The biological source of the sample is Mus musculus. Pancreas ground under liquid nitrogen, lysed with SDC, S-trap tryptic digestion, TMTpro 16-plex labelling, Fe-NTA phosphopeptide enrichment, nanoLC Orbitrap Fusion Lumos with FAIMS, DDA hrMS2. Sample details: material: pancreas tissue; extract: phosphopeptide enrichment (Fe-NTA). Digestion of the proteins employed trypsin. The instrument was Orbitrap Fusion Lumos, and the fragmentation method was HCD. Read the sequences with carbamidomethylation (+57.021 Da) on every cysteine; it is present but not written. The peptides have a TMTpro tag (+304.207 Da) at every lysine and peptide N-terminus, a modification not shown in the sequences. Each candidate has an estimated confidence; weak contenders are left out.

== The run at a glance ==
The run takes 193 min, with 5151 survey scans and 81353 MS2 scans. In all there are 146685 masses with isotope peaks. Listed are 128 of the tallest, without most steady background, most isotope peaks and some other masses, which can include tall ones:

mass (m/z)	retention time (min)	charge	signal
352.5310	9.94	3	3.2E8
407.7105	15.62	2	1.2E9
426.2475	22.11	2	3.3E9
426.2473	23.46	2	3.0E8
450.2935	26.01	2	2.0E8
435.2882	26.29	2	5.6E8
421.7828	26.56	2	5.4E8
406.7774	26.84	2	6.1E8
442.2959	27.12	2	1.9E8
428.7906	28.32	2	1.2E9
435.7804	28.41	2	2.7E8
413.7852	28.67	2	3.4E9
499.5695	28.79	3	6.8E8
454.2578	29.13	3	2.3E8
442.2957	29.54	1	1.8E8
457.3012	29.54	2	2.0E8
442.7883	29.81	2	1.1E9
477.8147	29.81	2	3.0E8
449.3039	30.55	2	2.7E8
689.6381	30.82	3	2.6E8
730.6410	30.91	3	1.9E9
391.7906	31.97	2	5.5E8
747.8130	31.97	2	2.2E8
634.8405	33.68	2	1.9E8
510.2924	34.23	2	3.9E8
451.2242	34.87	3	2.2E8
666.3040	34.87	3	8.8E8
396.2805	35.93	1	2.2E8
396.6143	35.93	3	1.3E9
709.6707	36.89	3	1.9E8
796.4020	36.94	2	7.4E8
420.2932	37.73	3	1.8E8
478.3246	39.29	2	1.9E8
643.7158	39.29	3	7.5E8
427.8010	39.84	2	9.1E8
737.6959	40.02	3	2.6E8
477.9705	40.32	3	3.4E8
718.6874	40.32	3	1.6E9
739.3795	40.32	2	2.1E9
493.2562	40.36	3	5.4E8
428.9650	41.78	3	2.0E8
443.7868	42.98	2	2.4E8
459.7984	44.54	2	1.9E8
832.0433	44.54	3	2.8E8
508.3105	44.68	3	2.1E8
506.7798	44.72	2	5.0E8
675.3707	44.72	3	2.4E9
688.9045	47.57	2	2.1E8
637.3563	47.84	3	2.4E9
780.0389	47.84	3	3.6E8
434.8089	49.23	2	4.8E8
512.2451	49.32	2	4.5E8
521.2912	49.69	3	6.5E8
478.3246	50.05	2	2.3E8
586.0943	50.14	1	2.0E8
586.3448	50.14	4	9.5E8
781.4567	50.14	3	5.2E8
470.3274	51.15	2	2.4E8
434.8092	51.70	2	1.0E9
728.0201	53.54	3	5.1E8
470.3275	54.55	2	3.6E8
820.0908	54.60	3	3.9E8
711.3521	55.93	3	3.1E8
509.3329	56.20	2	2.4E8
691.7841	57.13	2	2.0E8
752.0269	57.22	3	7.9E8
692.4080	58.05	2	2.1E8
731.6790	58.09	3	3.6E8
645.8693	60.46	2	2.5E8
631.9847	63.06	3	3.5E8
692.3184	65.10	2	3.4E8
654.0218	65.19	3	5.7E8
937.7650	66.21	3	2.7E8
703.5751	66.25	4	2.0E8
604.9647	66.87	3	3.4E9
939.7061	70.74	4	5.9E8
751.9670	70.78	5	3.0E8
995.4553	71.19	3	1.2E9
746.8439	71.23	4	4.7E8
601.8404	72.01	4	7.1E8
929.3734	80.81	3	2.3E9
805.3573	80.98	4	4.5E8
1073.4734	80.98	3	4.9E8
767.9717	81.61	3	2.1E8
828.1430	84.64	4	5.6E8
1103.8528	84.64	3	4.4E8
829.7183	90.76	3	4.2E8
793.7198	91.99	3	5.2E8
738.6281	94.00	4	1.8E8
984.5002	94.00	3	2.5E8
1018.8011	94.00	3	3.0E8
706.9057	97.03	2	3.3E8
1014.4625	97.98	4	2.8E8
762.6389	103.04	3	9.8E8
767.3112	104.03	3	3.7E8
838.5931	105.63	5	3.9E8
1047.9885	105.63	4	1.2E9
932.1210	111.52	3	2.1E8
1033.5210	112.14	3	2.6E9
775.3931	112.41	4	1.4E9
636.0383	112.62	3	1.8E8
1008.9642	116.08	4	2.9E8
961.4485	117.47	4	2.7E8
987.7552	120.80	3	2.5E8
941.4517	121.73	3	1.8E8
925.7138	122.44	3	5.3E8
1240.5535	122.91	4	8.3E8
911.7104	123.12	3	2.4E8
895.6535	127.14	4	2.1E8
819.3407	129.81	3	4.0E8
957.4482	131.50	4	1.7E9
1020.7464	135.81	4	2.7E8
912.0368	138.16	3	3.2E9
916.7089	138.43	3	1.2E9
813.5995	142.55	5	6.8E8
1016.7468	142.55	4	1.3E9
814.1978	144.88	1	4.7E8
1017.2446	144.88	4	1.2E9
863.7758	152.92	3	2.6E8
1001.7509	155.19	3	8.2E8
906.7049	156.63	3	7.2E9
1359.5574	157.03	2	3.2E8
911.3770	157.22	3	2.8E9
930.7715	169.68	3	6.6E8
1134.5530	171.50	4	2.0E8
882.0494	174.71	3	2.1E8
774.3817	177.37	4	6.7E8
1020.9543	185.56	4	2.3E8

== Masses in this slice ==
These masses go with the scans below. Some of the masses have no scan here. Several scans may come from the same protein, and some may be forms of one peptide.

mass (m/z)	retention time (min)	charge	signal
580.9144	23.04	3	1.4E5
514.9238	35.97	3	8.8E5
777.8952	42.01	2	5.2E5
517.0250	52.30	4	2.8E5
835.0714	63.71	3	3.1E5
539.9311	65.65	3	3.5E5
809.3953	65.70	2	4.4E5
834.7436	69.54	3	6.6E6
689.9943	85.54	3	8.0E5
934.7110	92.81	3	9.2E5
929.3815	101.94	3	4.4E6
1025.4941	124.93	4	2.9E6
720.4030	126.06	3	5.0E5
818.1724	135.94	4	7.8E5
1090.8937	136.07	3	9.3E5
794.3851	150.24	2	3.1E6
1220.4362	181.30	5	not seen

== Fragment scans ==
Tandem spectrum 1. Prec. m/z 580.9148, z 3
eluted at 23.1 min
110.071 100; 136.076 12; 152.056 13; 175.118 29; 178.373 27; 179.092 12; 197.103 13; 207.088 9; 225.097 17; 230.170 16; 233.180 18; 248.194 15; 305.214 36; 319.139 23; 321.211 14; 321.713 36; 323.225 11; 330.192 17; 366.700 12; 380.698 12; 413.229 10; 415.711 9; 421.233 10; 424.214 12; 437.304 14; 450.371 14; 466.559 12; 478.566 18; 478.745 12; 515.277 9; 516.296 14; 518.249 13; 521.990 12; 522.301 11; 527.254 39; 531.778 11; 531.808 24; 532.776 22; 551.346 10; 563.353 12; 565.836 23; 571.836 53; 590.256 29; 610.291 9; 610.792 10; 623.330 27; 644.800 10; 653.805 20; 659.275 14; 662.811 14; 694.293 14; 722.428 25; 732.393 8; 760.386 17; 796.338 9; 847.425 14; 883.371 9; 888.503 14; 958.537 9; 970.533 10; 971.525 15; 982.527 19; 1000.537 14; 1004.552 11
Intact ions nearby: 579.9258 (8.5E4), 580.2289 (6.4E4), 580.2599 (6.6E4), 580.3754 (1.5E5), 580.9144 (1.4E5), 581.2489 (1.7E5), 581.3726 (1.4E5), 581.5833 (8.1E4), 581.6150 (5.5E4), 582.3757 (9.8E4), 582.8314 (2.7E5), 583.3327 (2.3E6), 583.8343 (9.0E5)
Ranked matches:
1) SSGSHSHS(+79.97)PSSHY (near certain, 99%)
Explained peaks:
ion	m/z
immonium H	110.07
immonium Y	136.08
intact tag	305.21
y(2)	319.14
b(5)^2	380.70
b(6)^2	424.21
b(8)-98^2	527.25
y(5)	590.26
b(4)	623.33
y(6)-98	659.28
b(11)-98^2	662.81
a(5)	732.39
b(5)	760.39
y(7)-98	796.34
b(6)	847.43
y(8)-98	883.37

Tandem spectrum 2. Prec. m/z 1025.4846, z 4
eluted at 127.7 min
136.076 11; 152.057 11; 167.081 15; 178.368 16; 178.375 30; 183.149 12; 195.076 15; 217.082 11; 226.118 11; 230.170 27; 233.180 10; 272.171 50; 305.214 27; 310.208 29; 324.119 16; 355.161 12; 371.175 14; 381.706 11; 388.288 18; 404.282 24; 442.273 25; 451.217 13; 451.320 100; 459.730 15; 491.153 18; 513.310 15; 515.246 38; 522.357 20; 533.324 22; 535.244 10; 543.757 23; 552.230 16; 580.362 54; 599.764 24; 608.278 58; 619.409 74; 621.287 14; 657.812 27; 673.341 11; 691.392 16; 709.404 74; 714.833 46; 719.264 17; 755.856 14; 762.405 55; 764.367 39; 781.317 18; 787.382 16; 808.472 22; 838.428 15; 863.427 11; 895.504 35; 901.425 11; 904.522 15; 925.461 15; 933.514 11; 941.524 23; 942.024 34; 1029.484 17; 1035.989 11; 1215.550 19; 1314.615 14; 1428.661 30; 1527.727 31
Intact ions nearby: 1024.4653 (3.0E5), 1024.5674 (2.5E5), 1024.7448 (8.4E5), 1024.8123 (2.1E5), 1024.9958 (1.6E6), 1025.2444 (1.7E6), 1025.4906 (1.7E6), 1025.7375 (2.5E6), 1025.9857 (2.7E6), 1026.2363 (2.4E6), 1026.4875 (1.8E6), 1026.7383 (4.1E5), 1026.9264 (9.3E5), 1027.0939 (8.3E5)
Ranked matches:
1) HACNNQGEVNVPS(+79.97)PELDCPLLSETSASVEEK (likely, 70%)
2) HACNNQGEVNVPSPELDCPLLS(+79.97)ETSASVEEK (long shot, 10%)
3) HACNNQGEVNVPSPELDCPLLSETS(+79.97)ASVEEK (long shot, 10%)
Explained peaks for the first candidate:
ion	m/z
int SE	217.08
intact tag	305.21
int CPL	371.18
b(1)	442.27
b(5)^2	451.22
y(1)	451.32
int PS(+79.97)PE	491.15
b(2)	513.31
b(6)^2	515.25
b(7)-17^2	535.24
b(7)^2	543.76
y(2)	580.36
b(8)-17^2	599.76
b(8)^2	608.28
b(9)^2	657.81
b(3)	673.34
y(3)-18	691.39
y(3)	709.40
b(10)^2	714.83
int PS(+79.97)PELD	719.26
b(11)-17^2	755.86
b(11)^2	764.37
b(4)	787.38
y(4)	808.47
y(5)	895.50
b(5)	901.43
b(6)	1029.48
b(8)	1215.55
b(9)	1314.62
b(10)	1428.66
b(11)	1527.73

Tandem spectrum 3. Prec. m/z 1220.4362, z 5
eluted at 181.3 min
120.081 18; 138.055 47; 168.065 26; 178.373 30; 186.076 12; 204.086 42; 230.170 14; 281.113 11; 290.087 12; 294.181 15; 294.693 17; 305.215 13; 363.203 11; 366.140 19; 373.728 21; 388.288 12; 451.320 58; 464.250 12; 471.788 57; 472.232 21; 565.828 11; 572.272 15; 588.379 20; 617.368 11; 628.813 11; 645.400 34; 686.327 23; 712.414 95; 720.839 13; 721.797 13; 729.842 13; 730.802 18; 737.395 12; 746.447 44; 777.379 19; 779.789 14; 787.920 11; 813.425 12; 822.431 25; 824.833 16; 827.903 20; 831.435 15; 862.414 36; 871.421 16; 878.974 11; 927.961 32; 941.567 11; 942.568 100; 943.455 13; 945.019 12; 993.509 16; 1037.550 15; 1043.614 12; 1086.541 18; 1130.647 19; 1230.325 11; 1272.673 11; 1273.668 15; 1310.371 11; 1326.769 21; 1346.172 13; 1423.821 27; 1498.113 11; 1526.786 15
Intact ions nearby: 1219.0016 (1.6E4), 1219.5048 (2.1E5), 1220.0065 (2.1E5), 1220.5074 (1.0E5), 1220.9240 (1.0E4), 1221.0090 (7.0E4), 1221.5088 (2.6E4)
Ranked matches: none found

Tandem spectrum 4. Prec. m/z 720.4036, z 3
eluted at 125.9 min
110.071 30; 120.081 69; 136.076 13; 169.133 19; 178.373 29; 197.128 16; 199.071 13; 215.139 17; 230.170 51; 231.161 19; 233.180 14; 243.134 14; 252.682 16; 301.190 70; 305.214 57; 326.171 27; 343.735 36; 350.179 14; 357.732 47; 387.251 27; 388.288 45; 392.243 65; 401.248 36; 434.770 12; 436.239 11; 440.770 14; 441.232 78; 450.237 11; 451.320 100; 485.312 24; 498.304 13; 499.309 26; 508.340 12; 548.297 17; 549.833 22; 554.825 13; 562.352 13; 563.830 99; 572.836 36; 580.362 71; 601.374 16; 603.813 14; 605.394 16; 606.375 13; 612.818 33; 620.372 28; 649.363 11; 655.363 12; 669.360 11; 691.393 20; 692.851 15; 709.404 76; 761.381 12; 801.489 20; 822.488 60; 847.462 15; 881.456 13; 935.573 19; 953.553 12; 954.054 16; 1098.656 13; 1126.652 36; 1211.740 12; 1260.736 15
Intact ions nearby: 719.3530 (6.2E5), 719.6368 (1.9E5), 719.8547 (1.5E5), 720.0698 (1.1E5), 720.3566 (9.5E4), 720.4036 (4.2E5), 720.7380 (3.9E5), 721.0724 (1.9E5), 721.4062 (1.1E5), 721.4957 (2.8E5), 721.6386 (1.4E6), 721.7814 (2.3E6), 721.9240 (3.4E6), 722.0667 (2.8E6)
Ranked matches:
1) RAS(+79.97)LSPVEILEEK (near certain, 99%)
Explained peaks:
ion	m/z
int PV-28	169.13
int PV	197.13
int EI-28	215.14
b(1)^2	231.16
int EI	243.13
b(3)-98^2	301.19
intact tag	305.21
int PVE	326.17
b(3)^2	350.18
b(4)-98^2	357.73
b(5)-98^2	401.25
b(5)-18^2	441.23
b(5)^2	450.24
y(1)	451.32
b(7)-98^2	499.31
b(7)^2	548.30
y(2)-18	562.35
b(8)-98^2	563.83
y(2)	580.36
b(3)-98	601.37
b(8)-18^2	603.81
b(8)^2	612.82
b(9)-98^2	620.37
b(9)^2	669.36
y(3)-18	691.39
y(3)	709.40
b(5)-98	801.49
y(4)	822.49
b(5)-18	881.46
y(5)	935.57
b(8)-98	1126.65
y(8)	1260.74

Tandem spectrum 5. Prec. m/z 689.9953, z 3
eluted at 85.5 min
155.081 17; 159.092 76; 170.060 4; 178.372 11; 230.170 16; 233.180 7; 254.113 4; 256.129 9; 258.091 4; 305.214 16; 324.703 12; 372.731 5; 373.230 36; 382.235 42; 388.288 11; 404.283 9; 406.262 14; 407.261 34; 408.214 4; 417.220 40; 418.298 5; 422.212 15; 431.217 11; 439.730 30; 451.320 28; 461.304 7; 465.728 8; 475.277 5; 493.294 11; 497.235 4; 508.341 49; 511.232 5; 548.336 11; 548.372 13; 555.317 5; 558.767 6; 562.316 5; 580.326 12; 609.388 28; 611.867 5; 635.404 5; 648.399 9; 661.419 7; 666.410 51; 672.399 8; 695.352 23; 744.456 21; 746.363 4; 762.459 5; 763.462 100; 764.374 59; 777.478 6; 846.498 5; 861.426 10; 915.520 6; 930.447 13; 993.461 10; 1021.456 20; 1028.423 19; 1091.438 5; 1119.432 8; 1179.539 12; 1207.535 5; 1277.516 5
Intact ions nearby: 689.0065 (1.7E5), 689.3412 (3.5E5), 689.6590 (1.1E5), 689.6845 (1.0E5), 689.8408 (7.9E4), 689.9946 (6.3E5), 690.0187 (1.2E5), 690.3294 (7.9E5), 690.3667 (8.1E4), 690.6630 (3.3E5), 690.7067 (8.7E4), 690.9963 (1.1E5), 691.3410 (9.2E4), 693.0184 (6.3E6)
Ranked matches:
1) TSSDS(+79.97)PCWPGTGK (near certain, 99%)
Explained peaks:
ion	m/z
int PG	155.08
immonium W	159.09
int PGT	256.13
int PC	258.09
intact tag	305.21
y(4)-18^2	324.70
y(5)-18^2	373.23
y(5)^2	382.24
b(1)	406.26
y(1)	451.32
y(6)^2	475.28
b(2)	493.29
y(2)	508.34
b(3)-18	562.32
b(3)	580.33
y(3)	609.39
y(4)-18	648.40
y(4)	666.41
b(4)	695.35
y(5)	763.46
b(5)-98	764.37
b(6)-98	861.43
b(7)-98	1021.46
a(7)	1091.44
b(7)	1119.43
b(8)-98	1207.54

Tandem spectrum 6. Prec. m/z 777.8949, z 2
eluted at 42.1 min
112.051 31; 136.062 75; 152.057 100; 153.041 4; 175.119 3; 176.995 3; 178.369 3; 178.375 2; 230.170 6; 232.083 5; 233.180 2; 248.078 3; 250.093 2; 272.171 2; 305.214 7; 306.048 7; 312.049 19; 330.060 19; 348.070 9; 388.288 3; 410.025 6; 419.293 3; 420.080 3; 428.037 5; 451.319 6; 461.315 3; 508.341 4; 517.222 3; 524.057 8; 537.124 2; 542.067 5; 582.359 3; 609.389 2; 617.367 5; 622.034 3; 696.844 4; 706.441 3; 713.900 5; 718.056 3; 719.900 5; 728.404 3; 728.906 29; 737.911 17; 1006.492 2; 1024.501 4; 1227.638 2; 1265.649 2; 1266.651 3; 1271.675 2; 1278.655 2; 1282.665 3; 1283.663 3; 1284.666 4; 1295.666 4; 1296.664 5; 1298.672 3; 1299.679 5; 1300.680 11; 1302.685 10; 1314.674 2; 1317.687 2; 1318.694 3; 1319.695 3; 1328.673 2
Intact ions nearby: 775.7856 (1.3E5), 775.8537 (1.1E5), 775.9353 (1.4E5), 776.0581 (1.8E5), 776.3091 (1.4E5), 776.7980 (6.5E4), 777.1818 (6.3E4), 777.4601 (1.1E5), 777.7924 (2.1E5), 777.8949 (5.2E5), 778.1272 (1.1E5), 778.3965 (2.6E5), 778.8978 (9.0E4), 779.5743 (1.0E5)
Ranked matches:
1) RS(+79.97)SEEMK (toss-up, 50%)
2) RSS(+79.97)EEMK (toss-up, 40%)
Explained peaks for the first candidate:
ion	m/z
intact tag	305.21
y(1)	451.32
b(1)	461.32
y(2)	582.36
b(3)-98	617.37
precursor-98^2	728.91
b(6)-98	1006.49

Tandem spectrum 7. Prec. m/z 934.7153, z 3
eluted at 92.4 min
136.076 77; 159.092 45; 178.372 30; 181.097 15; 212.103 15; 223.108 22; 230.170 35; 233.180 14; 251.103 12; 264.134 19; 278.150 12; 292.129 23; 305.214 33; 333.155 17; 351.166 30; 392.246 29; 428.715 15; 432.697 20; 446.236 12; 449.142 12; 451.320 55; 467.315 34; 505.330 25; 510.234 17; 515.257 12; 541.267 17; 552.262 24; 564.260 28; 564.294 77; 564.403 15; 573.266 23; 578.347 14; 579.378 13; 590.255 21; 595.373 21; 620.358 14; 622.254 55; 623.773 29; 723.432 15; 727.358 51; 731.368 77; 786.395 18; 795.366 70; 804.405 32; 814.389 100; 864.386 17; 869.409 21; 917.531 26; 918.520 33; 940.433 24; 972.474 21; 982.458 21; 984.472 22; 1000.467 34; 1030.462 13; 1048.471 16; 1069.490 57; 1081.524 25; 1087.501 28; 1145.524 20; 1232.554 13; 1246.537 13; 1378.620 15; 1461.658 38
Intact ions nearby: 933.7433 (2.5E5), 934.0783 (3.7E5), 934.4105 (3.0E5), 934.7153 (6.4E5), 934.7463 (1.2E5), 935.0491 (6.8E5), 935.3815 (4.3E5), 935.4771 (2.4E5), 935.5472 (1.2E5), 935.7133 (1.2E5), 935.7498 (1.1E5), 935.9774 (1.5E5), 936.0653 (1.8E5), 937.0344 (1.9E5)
Ranked matches:
1) GSDYSWSYQT(+79.97)PPSS(+79.97)PSTTM(+15.99)SR (very likely, 95%)
Explained peaks:
ion	m/z
immonium Y	136.08
immonium W	159.09
int YS-28	223.11
int YS	251.10
int YQ-28	264.13
int YQ	292.13
intact tag	305.21
y(8)-98^2	432.70
y(4)-64	446.24
int PPSS(+79.97)	449.14
y(4)	510.23
b(3)	564.29
y(11)-98^2	573.27
y(11)-64^2	590.26
y(11)^2	622.25
b(4)	727.36
y(7)-64	731.37
a(5)	786.40
y(7)	795.37
b(5)	814.39
y(8)-98	864.39
a(6)	972.47
b(6)-18	982.46
b(6)	1000.47
y(10)-98	1048.47
b(7)-18	1069.49
b(7)	1087.50
y(11)-98	1145.52
b(8)-18	1232.55
b(9)	1378.62
b(10)-98	1461.66

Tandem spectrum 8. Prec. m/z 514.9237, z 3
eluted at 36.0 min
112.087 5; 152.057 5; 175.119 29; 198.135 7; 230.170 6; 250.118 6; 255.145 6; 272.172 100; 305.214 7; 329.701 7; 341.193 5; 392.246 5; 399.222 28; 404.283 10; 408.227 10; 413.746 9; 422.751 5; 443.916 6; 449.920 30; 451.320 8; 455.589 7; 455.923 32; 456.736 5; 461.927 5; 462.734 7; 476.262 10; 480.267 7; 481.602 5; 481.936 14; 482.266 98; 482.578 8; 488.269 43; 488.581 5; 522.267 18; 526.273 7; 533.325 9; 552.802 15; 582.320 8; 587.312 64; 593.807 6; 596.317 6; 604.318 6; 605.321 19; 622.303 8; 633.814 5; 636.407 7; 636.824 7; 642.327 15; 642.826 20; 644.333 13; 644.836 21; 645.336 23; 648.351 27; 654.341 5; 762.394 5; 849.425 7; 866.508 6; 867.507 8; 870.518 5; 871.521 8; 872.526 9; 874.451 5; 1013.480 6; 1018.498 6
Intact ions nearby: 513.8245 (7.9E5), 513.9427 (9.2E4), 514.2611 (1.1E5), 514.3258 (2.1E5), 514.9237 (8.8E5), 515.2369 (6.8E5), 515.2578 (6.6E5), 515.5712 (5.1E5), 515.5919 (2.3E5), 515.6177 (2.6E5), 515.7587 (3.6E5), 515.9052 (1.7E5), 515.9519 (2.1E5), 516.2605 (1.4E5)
Ranked matches:
1) VEDNSVRS(+79.97)PR (near certain, 99%)
Explained peaks:
ion	m/z
immonium R-17	112.09
y(1)	175.12
y(2)-17	255.15
y(2)	272.17
intact tag	305.21
y(3)-98	341.19
y(7)-98^2	399.22
b(1)	404.28
y(8)-98^2	456.74
precursor-98^3	482.27
b(2)	533.33
b(7)^2	552.80
b(8)-98^2	587.31
b(3)	648.35
b(4)	762.39
b(5)	849.43

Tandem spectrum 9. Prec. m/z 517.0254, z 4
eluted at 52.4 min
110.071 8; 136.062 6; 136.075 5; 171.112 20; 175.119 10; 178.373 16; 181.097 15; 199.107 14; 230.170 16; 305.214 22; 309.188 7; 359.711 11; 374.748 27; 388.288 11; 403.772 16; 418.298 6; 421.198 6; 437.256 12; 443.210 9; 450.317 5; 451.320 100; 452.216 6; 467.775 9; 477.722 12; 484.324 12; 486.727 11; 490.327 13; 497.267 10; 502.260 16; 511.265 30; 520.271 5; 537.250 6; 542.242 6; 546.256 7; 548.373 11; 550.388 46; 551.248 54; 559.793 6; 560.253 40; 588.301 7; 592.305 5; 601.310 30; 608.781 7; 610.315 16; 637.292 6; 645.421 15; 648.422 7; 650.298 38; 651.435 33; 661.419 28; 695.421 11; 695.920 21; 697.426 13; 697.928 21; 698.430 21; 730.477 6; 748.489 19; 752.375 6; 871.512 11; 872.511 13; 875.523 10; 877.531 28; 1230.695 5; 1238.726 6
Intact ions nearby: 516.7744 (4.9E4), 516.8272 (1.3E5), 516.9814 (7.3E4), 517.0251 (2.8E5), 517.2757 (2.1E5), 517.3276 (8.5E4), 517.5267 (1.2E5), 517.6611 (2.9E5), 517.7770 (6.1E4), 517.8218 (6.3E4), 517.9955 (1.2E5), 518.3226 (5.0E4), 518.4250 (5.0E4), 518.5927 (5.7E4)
Ranked matches:
1) RSS(+79.97)TSSEPTPTVK (toss-up, 60%)
2) RS(+79.97)STSSEPTPTVK (long shot, 35%)
Explained peaks for the first candidate:
ion	m/z
int PT-28	171.11
int PT-18	181.10
int PT	199.11
intact tag	305.21
b(3)-98^2	309.19
b(4)-98^2	359.71
y(4)^2	374.75
b(5)-18^2	443.21
y(1)	451.32
b(5)^2	452.22
b(6)-18^2	486.73
b(7)-98^2	511.27
y(2)	550.39
b(7)-18^2	551.25
b(8)-98^2	559.79
b(7)^2	560.25
b(8)^2	608.78
b(9)-98^2	610.32
b(9)-18^2	650.30
y(3)	651.44
y(4)-18	730.48
y(4)	748.49

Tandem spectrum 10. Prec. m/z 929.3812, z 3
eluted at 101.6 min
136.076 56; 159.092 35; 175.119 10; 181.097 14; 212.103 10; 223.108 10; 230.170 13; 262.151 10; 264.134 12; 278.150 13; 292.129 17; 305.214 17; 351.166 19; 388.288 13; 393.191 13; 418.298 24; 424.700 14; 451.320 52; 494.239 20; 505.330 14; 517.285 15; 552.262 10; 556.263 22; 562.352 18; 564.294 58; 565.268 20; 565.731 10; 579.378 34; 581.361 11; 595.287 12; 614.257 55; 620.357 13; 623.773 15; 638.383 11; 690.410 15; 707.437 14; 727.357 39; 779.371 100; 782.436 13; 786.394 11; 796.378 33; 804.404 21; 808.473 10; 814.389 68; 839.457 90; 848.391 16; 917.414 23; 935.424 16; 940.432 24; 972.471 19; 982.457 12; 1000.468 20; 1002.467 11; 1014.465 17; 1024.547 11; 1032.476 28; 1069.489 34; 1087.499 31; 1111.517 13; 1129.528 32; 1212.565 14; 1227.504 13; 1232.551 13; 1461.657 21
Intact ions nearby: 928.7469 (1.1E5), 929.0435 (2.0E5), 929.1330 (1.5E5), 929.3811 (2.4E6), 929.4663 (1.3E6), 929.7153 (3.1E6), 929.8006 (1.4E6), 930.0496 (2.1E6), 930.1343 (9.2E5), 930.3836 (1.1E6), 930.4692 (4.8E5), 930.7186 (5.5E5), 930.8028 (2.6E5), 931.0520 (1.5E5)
Against scan 7, the neutral mass is about 16.00 Da lighter. The peaks in common include scan 7's b(3), b(4), b(5), b(6) and b(7). Shifted by that mass, divided by the ion's charge: scan 7's y(4) to 494.24, y(7) to 779.37, y(11)^2 to 614.26.
Ranked matches:
1) GSDYSWSYQT(+79.97)PPSS(+79.97)PSTTMSR (very likely, 85%)
2) GSDYSWS(+79.97)YQTPPSS(+79.97)PSTTMSR (long shot, 10%)
Explained peaks for the first candidate:
ion	m/z
immonium Y	136.08
immonium W	159.09
y(1)	175.12
y(2)	262.15
int YQ-28	264.13
int YQ	292.13
intact tag	305.21
y(3)	393.19
y(8)-98^2	424.70
y(4)	494.24
b(3)	564.29
y(11)-98^2	565.27
y(10)^2	565.73
y(5)	595.29
y(11)^2	614.26
b(4)	727.36
y(7)	779.37
a(5)	786.39
b(5)-18	796.38
b(5)	814.39
y(8)-98	848.39
y(9)-98	935.42
a(6)	972.47
b(6)-18	982.46
b(6)	1000.47
y(10)-98	1032.48
b(7)-18	1069.49
b(7)	1087.50
y(11)-98	1129.53
y(11)	1227.50
b(8)-18	1232.55
b(10)-98	1461.66

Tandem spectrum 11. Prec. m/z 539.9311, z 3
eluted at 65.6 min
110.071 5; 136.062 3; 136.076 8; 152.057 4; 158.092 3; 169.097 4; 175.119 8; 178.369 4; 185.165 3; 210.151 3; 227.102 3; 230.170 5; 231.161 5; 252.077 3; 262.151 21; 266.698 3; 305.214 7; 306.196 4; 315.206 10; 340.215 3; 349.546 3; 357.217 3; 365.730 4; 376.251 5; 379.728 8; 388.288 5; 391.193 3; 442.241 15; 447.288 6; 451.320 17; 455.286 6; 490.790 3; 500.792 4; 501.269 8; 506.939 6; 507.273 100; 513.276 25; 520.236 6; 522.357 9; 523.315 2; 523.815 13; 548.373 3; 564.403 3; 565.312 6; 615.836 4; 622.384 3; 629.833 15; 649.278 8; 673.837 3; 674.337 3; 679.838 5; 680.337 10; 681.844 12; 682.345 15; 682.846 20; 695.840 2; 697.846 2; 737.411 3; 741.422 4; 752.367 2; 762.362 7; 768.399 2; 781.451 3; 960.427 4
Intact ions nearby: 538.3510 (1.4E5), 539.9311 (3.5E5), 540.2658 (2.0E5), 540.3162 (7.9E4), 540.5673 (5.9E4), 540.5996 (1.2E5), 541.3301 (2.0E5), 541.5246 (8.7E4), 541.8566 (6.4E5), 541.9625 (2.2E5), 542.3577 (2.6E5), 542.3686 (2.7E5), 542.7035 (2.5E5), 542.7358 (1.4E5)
Ranked matches:
1) RVS(+79.97)ELEEESR (near certain, 99%)
Explained peaks:
ion	m/z
y(1)-17	158.09
y(1)	175.12
b(1)^2	231.16
y(2)	262.15
intact tag	305.21
b(3)-98^2	315.21
b(4)-98^2	379.73
y(3)	391.19
b(6)-98^2	500.79
precursor-98^3	507.27
y(4)	520.24
b(7)-98^2	565.31
b(8)-98^2	629.83
y(5)	649.28
y(6)	762.36
y(8)-98	960.43

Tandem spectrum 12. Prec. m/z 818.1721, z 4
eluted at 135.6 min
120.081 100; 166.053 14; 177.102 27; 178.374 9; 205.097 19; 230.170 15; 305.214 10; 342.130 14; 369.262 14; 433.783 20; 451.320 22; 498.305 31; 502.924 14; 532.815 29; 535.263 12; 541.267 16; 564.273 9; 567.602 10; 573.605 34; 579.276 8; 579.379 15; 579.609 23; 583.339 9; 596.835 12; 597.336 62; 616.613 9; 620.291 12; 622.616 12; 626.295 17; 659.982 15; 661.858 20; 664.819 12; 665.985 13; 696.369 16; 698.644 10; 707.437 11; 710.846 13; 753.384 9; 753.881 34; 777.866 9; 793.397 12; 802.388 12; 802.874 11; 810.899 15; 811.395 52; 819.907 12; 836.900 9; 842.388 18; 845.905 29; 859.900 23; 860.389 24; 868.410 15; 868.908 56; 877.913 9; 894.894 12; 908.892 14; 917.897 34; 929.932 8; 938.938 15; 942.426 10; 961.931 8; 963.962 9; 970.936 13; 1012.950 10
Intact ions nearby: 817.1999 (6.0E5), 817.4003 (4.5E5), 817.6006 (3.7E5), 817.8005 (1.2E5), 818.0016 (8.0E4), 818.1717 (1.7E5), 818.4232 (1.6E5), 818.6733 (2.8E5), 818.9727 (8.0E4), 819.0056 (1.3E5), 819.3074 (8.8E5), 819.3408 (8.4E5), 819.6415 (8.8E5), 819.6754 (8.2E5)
Ranked matches:
1) RDS(+79.97)FLGGGPGPEEPEDLALQLQQK (very likely, 90%)
Explained peaks:
ion	m/z
immonium F	120.08
intact tag	305.21
y(1)	451.32
y(2)	579.38
b(10)^2	664.82
y(3)	707.44
b(12)^2	777.87
b(13)-98^2	793.40
b(13)^2	842.39
b(16)-98^2	963.96
b(16)^2	1012.95

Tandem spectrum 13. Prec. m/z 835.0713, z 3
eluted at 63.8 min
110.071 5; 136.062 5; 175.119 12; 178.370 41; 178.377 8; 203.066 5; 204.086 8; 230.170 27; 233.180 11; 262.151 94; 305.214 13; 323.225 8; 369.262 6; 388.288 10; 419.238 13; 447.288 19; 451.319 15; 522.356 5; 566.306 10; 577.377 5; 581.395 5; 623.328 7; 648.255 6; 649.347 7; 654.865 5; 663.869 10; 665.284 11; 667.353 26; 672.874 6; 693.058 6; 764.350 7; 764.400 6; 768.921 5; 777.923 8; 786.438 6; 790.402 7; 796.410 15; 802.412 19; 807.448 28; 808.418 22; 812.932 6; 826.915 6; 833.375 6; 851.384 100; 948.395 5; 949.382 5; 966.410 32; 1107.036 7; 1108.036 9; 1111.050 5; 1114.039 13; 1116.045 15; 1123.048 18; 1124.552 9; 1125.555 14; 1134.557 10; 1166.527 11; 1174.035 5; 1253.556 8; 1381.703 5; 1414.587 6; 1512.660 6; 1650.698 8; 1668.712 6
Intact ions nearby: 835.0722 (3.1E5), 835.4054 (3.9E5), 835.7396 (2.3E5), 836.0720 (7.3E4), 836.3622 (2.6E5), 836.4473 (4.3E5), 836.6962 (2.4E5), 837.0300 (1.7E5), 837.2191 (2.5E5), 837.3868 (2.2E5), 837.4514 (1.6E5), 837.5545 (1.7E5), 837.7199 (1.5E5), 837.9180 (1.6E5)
Ranked matches:
1) KSSVCSSLN(+0.98)S(+79.97)VNSSDSR (toss-up, 45%)
2) KSS(+79.97)VCSSLNSVNSSDSR via the M+1 peak (long shot, 20%)
Explained peaks for the first candidate:
ion	m/z
y(1)	175.12
y(2)	262.15
intact tag	305.21
b(1)^2	369.26
b(3)-18^2	447.29
y(6)-17	648.26
b(7)-18^2	663.87
y(6)	665.28
b(7)^2	672.87
y(7)	764.35
b(9)-18^2	777.92
precursor-98^3	802.41
y(8)-98	833.38
y(9)-98	948.40
y(16)-98	1668.71

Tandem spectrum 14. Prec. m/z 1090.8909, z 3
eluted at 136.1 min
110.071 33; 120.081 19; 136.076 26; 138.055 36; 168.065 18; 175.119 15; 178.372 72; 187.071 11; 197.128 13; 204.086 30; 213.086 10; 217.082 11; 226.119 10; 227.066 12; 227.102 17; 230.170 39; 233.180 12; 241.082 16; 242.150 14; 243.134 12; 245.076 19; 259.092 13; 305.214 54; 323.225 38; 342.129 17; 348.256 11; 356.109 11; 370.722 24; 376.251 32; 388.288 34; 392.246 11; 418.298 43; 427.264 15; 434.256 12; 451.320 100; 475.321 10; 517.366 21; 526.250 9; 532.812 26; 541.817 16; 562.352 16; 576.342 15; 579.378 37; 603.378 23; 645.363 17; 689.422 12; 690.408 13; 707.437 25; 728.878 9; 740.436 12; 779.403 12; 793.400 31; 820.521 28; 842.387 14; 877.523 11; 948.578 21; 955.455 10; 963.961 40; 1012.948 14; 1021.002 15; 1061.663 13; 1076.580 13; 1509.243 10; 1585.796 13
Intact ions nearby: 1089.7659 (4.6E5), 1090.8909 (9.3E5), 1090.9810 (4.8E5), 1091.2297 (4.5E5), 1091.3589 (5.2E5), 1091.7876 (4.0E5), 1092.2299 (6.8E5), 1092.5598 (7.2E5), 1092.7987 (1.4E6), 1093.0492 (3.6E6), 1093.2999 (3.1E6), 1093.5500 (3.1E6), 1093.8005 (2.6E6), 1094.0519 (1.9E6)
Ranked matches:
1) RDS(+79.97)FLGGGPGPEEPEDLALQLQQK via the M+1 peak (near certain, 99%)
Explained peaks:
ion	m/z
immonium F	120.08
intact tag	305.21
int PED	342.13
y(1)	451.32
int PEDLA	526.25
y(2)-17	562.35
b(2)	576.34
y(2)	579.38
b(3)-98	645.36
y(3)-18	689.42
y(3)-17	690.41
y(3)	707.44
b(12)-98^2	728.88
b(13)-98^2	793.40
y(4)	820.52
b(13)^2	842.39
y(5)	948.58
b(16)-98^2	963.96
b(16)^2	1012.95
y(6)	1061.66
b(8)-98	1076.58
b(13)-98	1585.80

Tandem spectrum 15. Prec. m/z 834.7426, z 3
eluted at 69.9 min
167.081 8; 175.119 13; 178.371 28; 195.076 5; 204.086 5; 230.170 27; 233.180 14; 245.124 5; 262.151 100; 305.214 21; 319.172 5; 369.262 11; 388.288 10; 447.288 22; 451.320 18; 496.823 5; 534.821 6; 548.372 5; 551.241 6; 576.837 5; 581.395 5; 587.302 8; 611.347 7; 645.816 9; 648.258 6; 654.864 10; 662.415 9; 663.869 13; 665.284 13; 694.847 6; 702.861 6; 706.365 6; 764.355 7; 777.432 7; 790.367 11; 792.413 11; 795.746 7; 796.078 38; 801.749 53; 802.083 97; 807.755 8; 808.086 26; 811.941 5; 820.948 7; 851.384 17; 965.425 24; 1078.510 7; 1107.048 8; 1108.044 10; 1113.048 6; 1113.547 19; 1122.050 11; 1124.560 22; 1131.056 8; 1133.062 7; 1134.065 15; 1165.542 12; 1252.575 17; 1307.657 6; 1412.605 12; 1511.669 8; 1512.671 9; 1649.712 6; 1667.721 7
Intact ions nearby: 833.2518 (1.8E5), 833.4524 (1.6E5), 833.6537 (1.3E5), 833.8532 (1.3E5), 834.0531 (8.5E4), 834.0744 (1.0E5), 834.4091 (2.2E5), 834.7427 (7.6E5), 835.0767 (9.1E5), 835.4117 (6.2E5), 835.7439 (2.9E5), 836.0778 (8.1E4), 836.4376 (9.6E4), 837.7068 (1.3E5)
Ranked matches:
1) KSS(+79.97)VCSSLNSVNSSDSR (likely, 80%)
2) KS(+79.97)SVCSSLNSVNSSDSR (long shot, 20%)
Explained peaks for the first candidate:
ion	m/z
y(1)	175.12
y(2)-17	245.12
y(2)	262.15
intact tag	305.21
b(1)^2	369.26
b(3)-98^2	447.29
b(4)-98^2	496.82
y(5)	551.24
b(5)-98^2	576.84
y(6)-17	648.26
b(7)-98^2	663.87
y(6)	665.28
y(7)	764.36
b(9)-98^2	777.43
precursor-98^3	802.08
b(10)-98^2	820.95
y(8)	851.38
y(9)	965.43
y(10)	1078.51
y(11)	1165.54
y(12)	1252.58
y(13)	1412.61
y(14)	1511.67
y(14)+i	1512.67
y(16)-98	1667.72

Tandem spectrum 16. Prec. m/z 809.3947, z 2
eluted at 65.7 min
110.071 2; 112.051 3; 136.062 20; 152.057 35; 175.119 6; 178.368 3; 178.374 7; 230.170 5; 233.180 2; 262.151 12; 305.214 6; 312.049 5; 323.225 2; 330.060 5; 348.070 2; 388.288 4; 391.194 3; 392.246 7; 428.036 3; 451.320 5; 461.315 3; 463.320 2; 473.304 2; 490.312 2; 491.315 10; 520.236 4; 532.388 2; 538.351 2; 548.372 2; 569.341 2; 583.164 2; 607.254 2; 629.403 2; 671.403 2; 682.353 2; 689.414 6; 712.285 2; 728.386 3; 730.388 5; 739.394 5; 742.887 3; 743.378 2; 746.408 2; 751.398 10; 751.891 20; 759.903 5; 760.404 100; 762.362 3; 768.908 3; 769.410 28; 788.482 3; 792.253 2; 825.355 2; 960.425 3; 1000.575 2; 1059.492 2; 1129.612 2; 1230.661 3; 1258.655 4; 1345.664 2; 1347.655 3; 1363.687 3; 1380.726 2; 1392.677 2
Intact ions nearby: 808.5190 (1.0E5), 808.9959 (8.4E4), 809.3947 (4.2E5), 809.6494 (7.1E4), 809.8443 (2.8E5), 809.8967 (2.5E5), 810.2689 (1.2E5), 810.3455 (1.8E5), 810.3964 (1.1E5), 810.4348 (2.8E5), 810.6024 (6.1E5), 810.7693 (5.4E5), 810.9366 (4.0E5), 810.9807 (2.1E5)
Same neutral mass as scan 11, at another charge and at about the same time. Shared peaks include that scan's y(1), y(2), y(3), y(4) and y(6).
Ranked matches:
1) RVS(+79.97)ELEEESR (near certain, 99%)
Explained peaks:
ion	m/z
y(1)	175.12
y(2)	262.15
intact tag	305.21
y(3)	391.19
b(1)	461.32
y(4)	520.24
a(2)	532.39
b(3)-98	629.40
precursor-98^2	760.40
y(6)	762.36
y(8)-98	960.43
b(6)-98	1000.58
y(9)-98	1059.49
b(7)-98	1129.61
b(8)-98	1258.66

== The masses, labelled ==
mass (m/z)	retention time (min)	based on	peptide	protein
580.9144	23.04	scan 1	SSGSHSHS(+79.97)PSSHY	Mtss1
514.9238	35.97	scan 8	VEDNSVRS(+79.97)PR	Phf3
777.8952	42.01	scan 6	RS(+79.97)SEEMK (site uncertain)	Specc1l
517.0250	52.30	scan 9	RSS(+79.97)TSSEPTPTVK (site uncertain)	Specc1l
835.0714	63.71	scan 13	KSSVCSSLN(+0.98)S(+79.97)VNSSDSR (only a guess)	Mtss1, if the peptide is right
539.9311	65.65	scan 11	RVS(+79.97)ELEEESR	Bicdl2
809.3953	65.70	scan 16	RVS(+79.97)ELEEESR	Bicdl2
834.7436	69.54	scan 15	KSS(+79.97)VCSSLNSVNSSDSR (site uncertain)	Mtss1
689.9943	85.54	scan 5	TSSDS(+79.97)PCWPGTGK	Phf3
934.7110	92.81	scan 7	GSDYSWSYQT(+79.97)PPSS(+79.97)PSTTM(+15.99)SR	Mtss1
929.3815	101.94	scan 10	GSDYSWSYQT(+79.97)PPSS(+79.97)PSTTMSR (site uncertain)	Mtss1
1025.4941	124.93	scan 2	HACNNQGEVNVPS(+79.97)PELDCPLLSETSASVEEK (site uncertain)	Phf3
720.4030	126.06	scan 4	RAS(+79.97)LSPVEILEEK	Bicdl2
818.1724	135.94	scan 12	RDS(+79.97)FLGGGPGPEEPEDLALQLQQK	Bicdl2
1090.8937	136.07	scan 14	RDS(+79.97)FLGGGPGPEEPEDLALQLQQK via the M+1 peak	Bicdl2
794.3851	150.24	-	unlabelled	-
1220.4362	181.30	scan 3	unlabelled	-

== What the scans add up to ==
- Scans 1, 7, 10 and 15: 3 peptides of Protein MTSS 1 (Mtss1, Q8R1S4). These scans cover residues 253-303 of its 759 residues. Scan 13 may belong here too.
- Scans 2, 5 and 8: 3 peptides of PHD finger protein 3 (Phf3, B2RQG2). These scans cover residues 118-127, 237-267 and 1588-1600 of its 2025 residues.
- Scans 4, 11, 12, 14 and 16: 3 peptides of BICD family-like cargo adapter 2 (Bicdl2, Q8CHW5). These scans cover residues 34-57, 275-284 and 348-360 of its 507 residues.
- Scans 6 and 9: 2 peptides of Cytospin-A (Specc1l, Q2KN98). These scans cover residues 831-843 and 947-953 of its 1118 residues.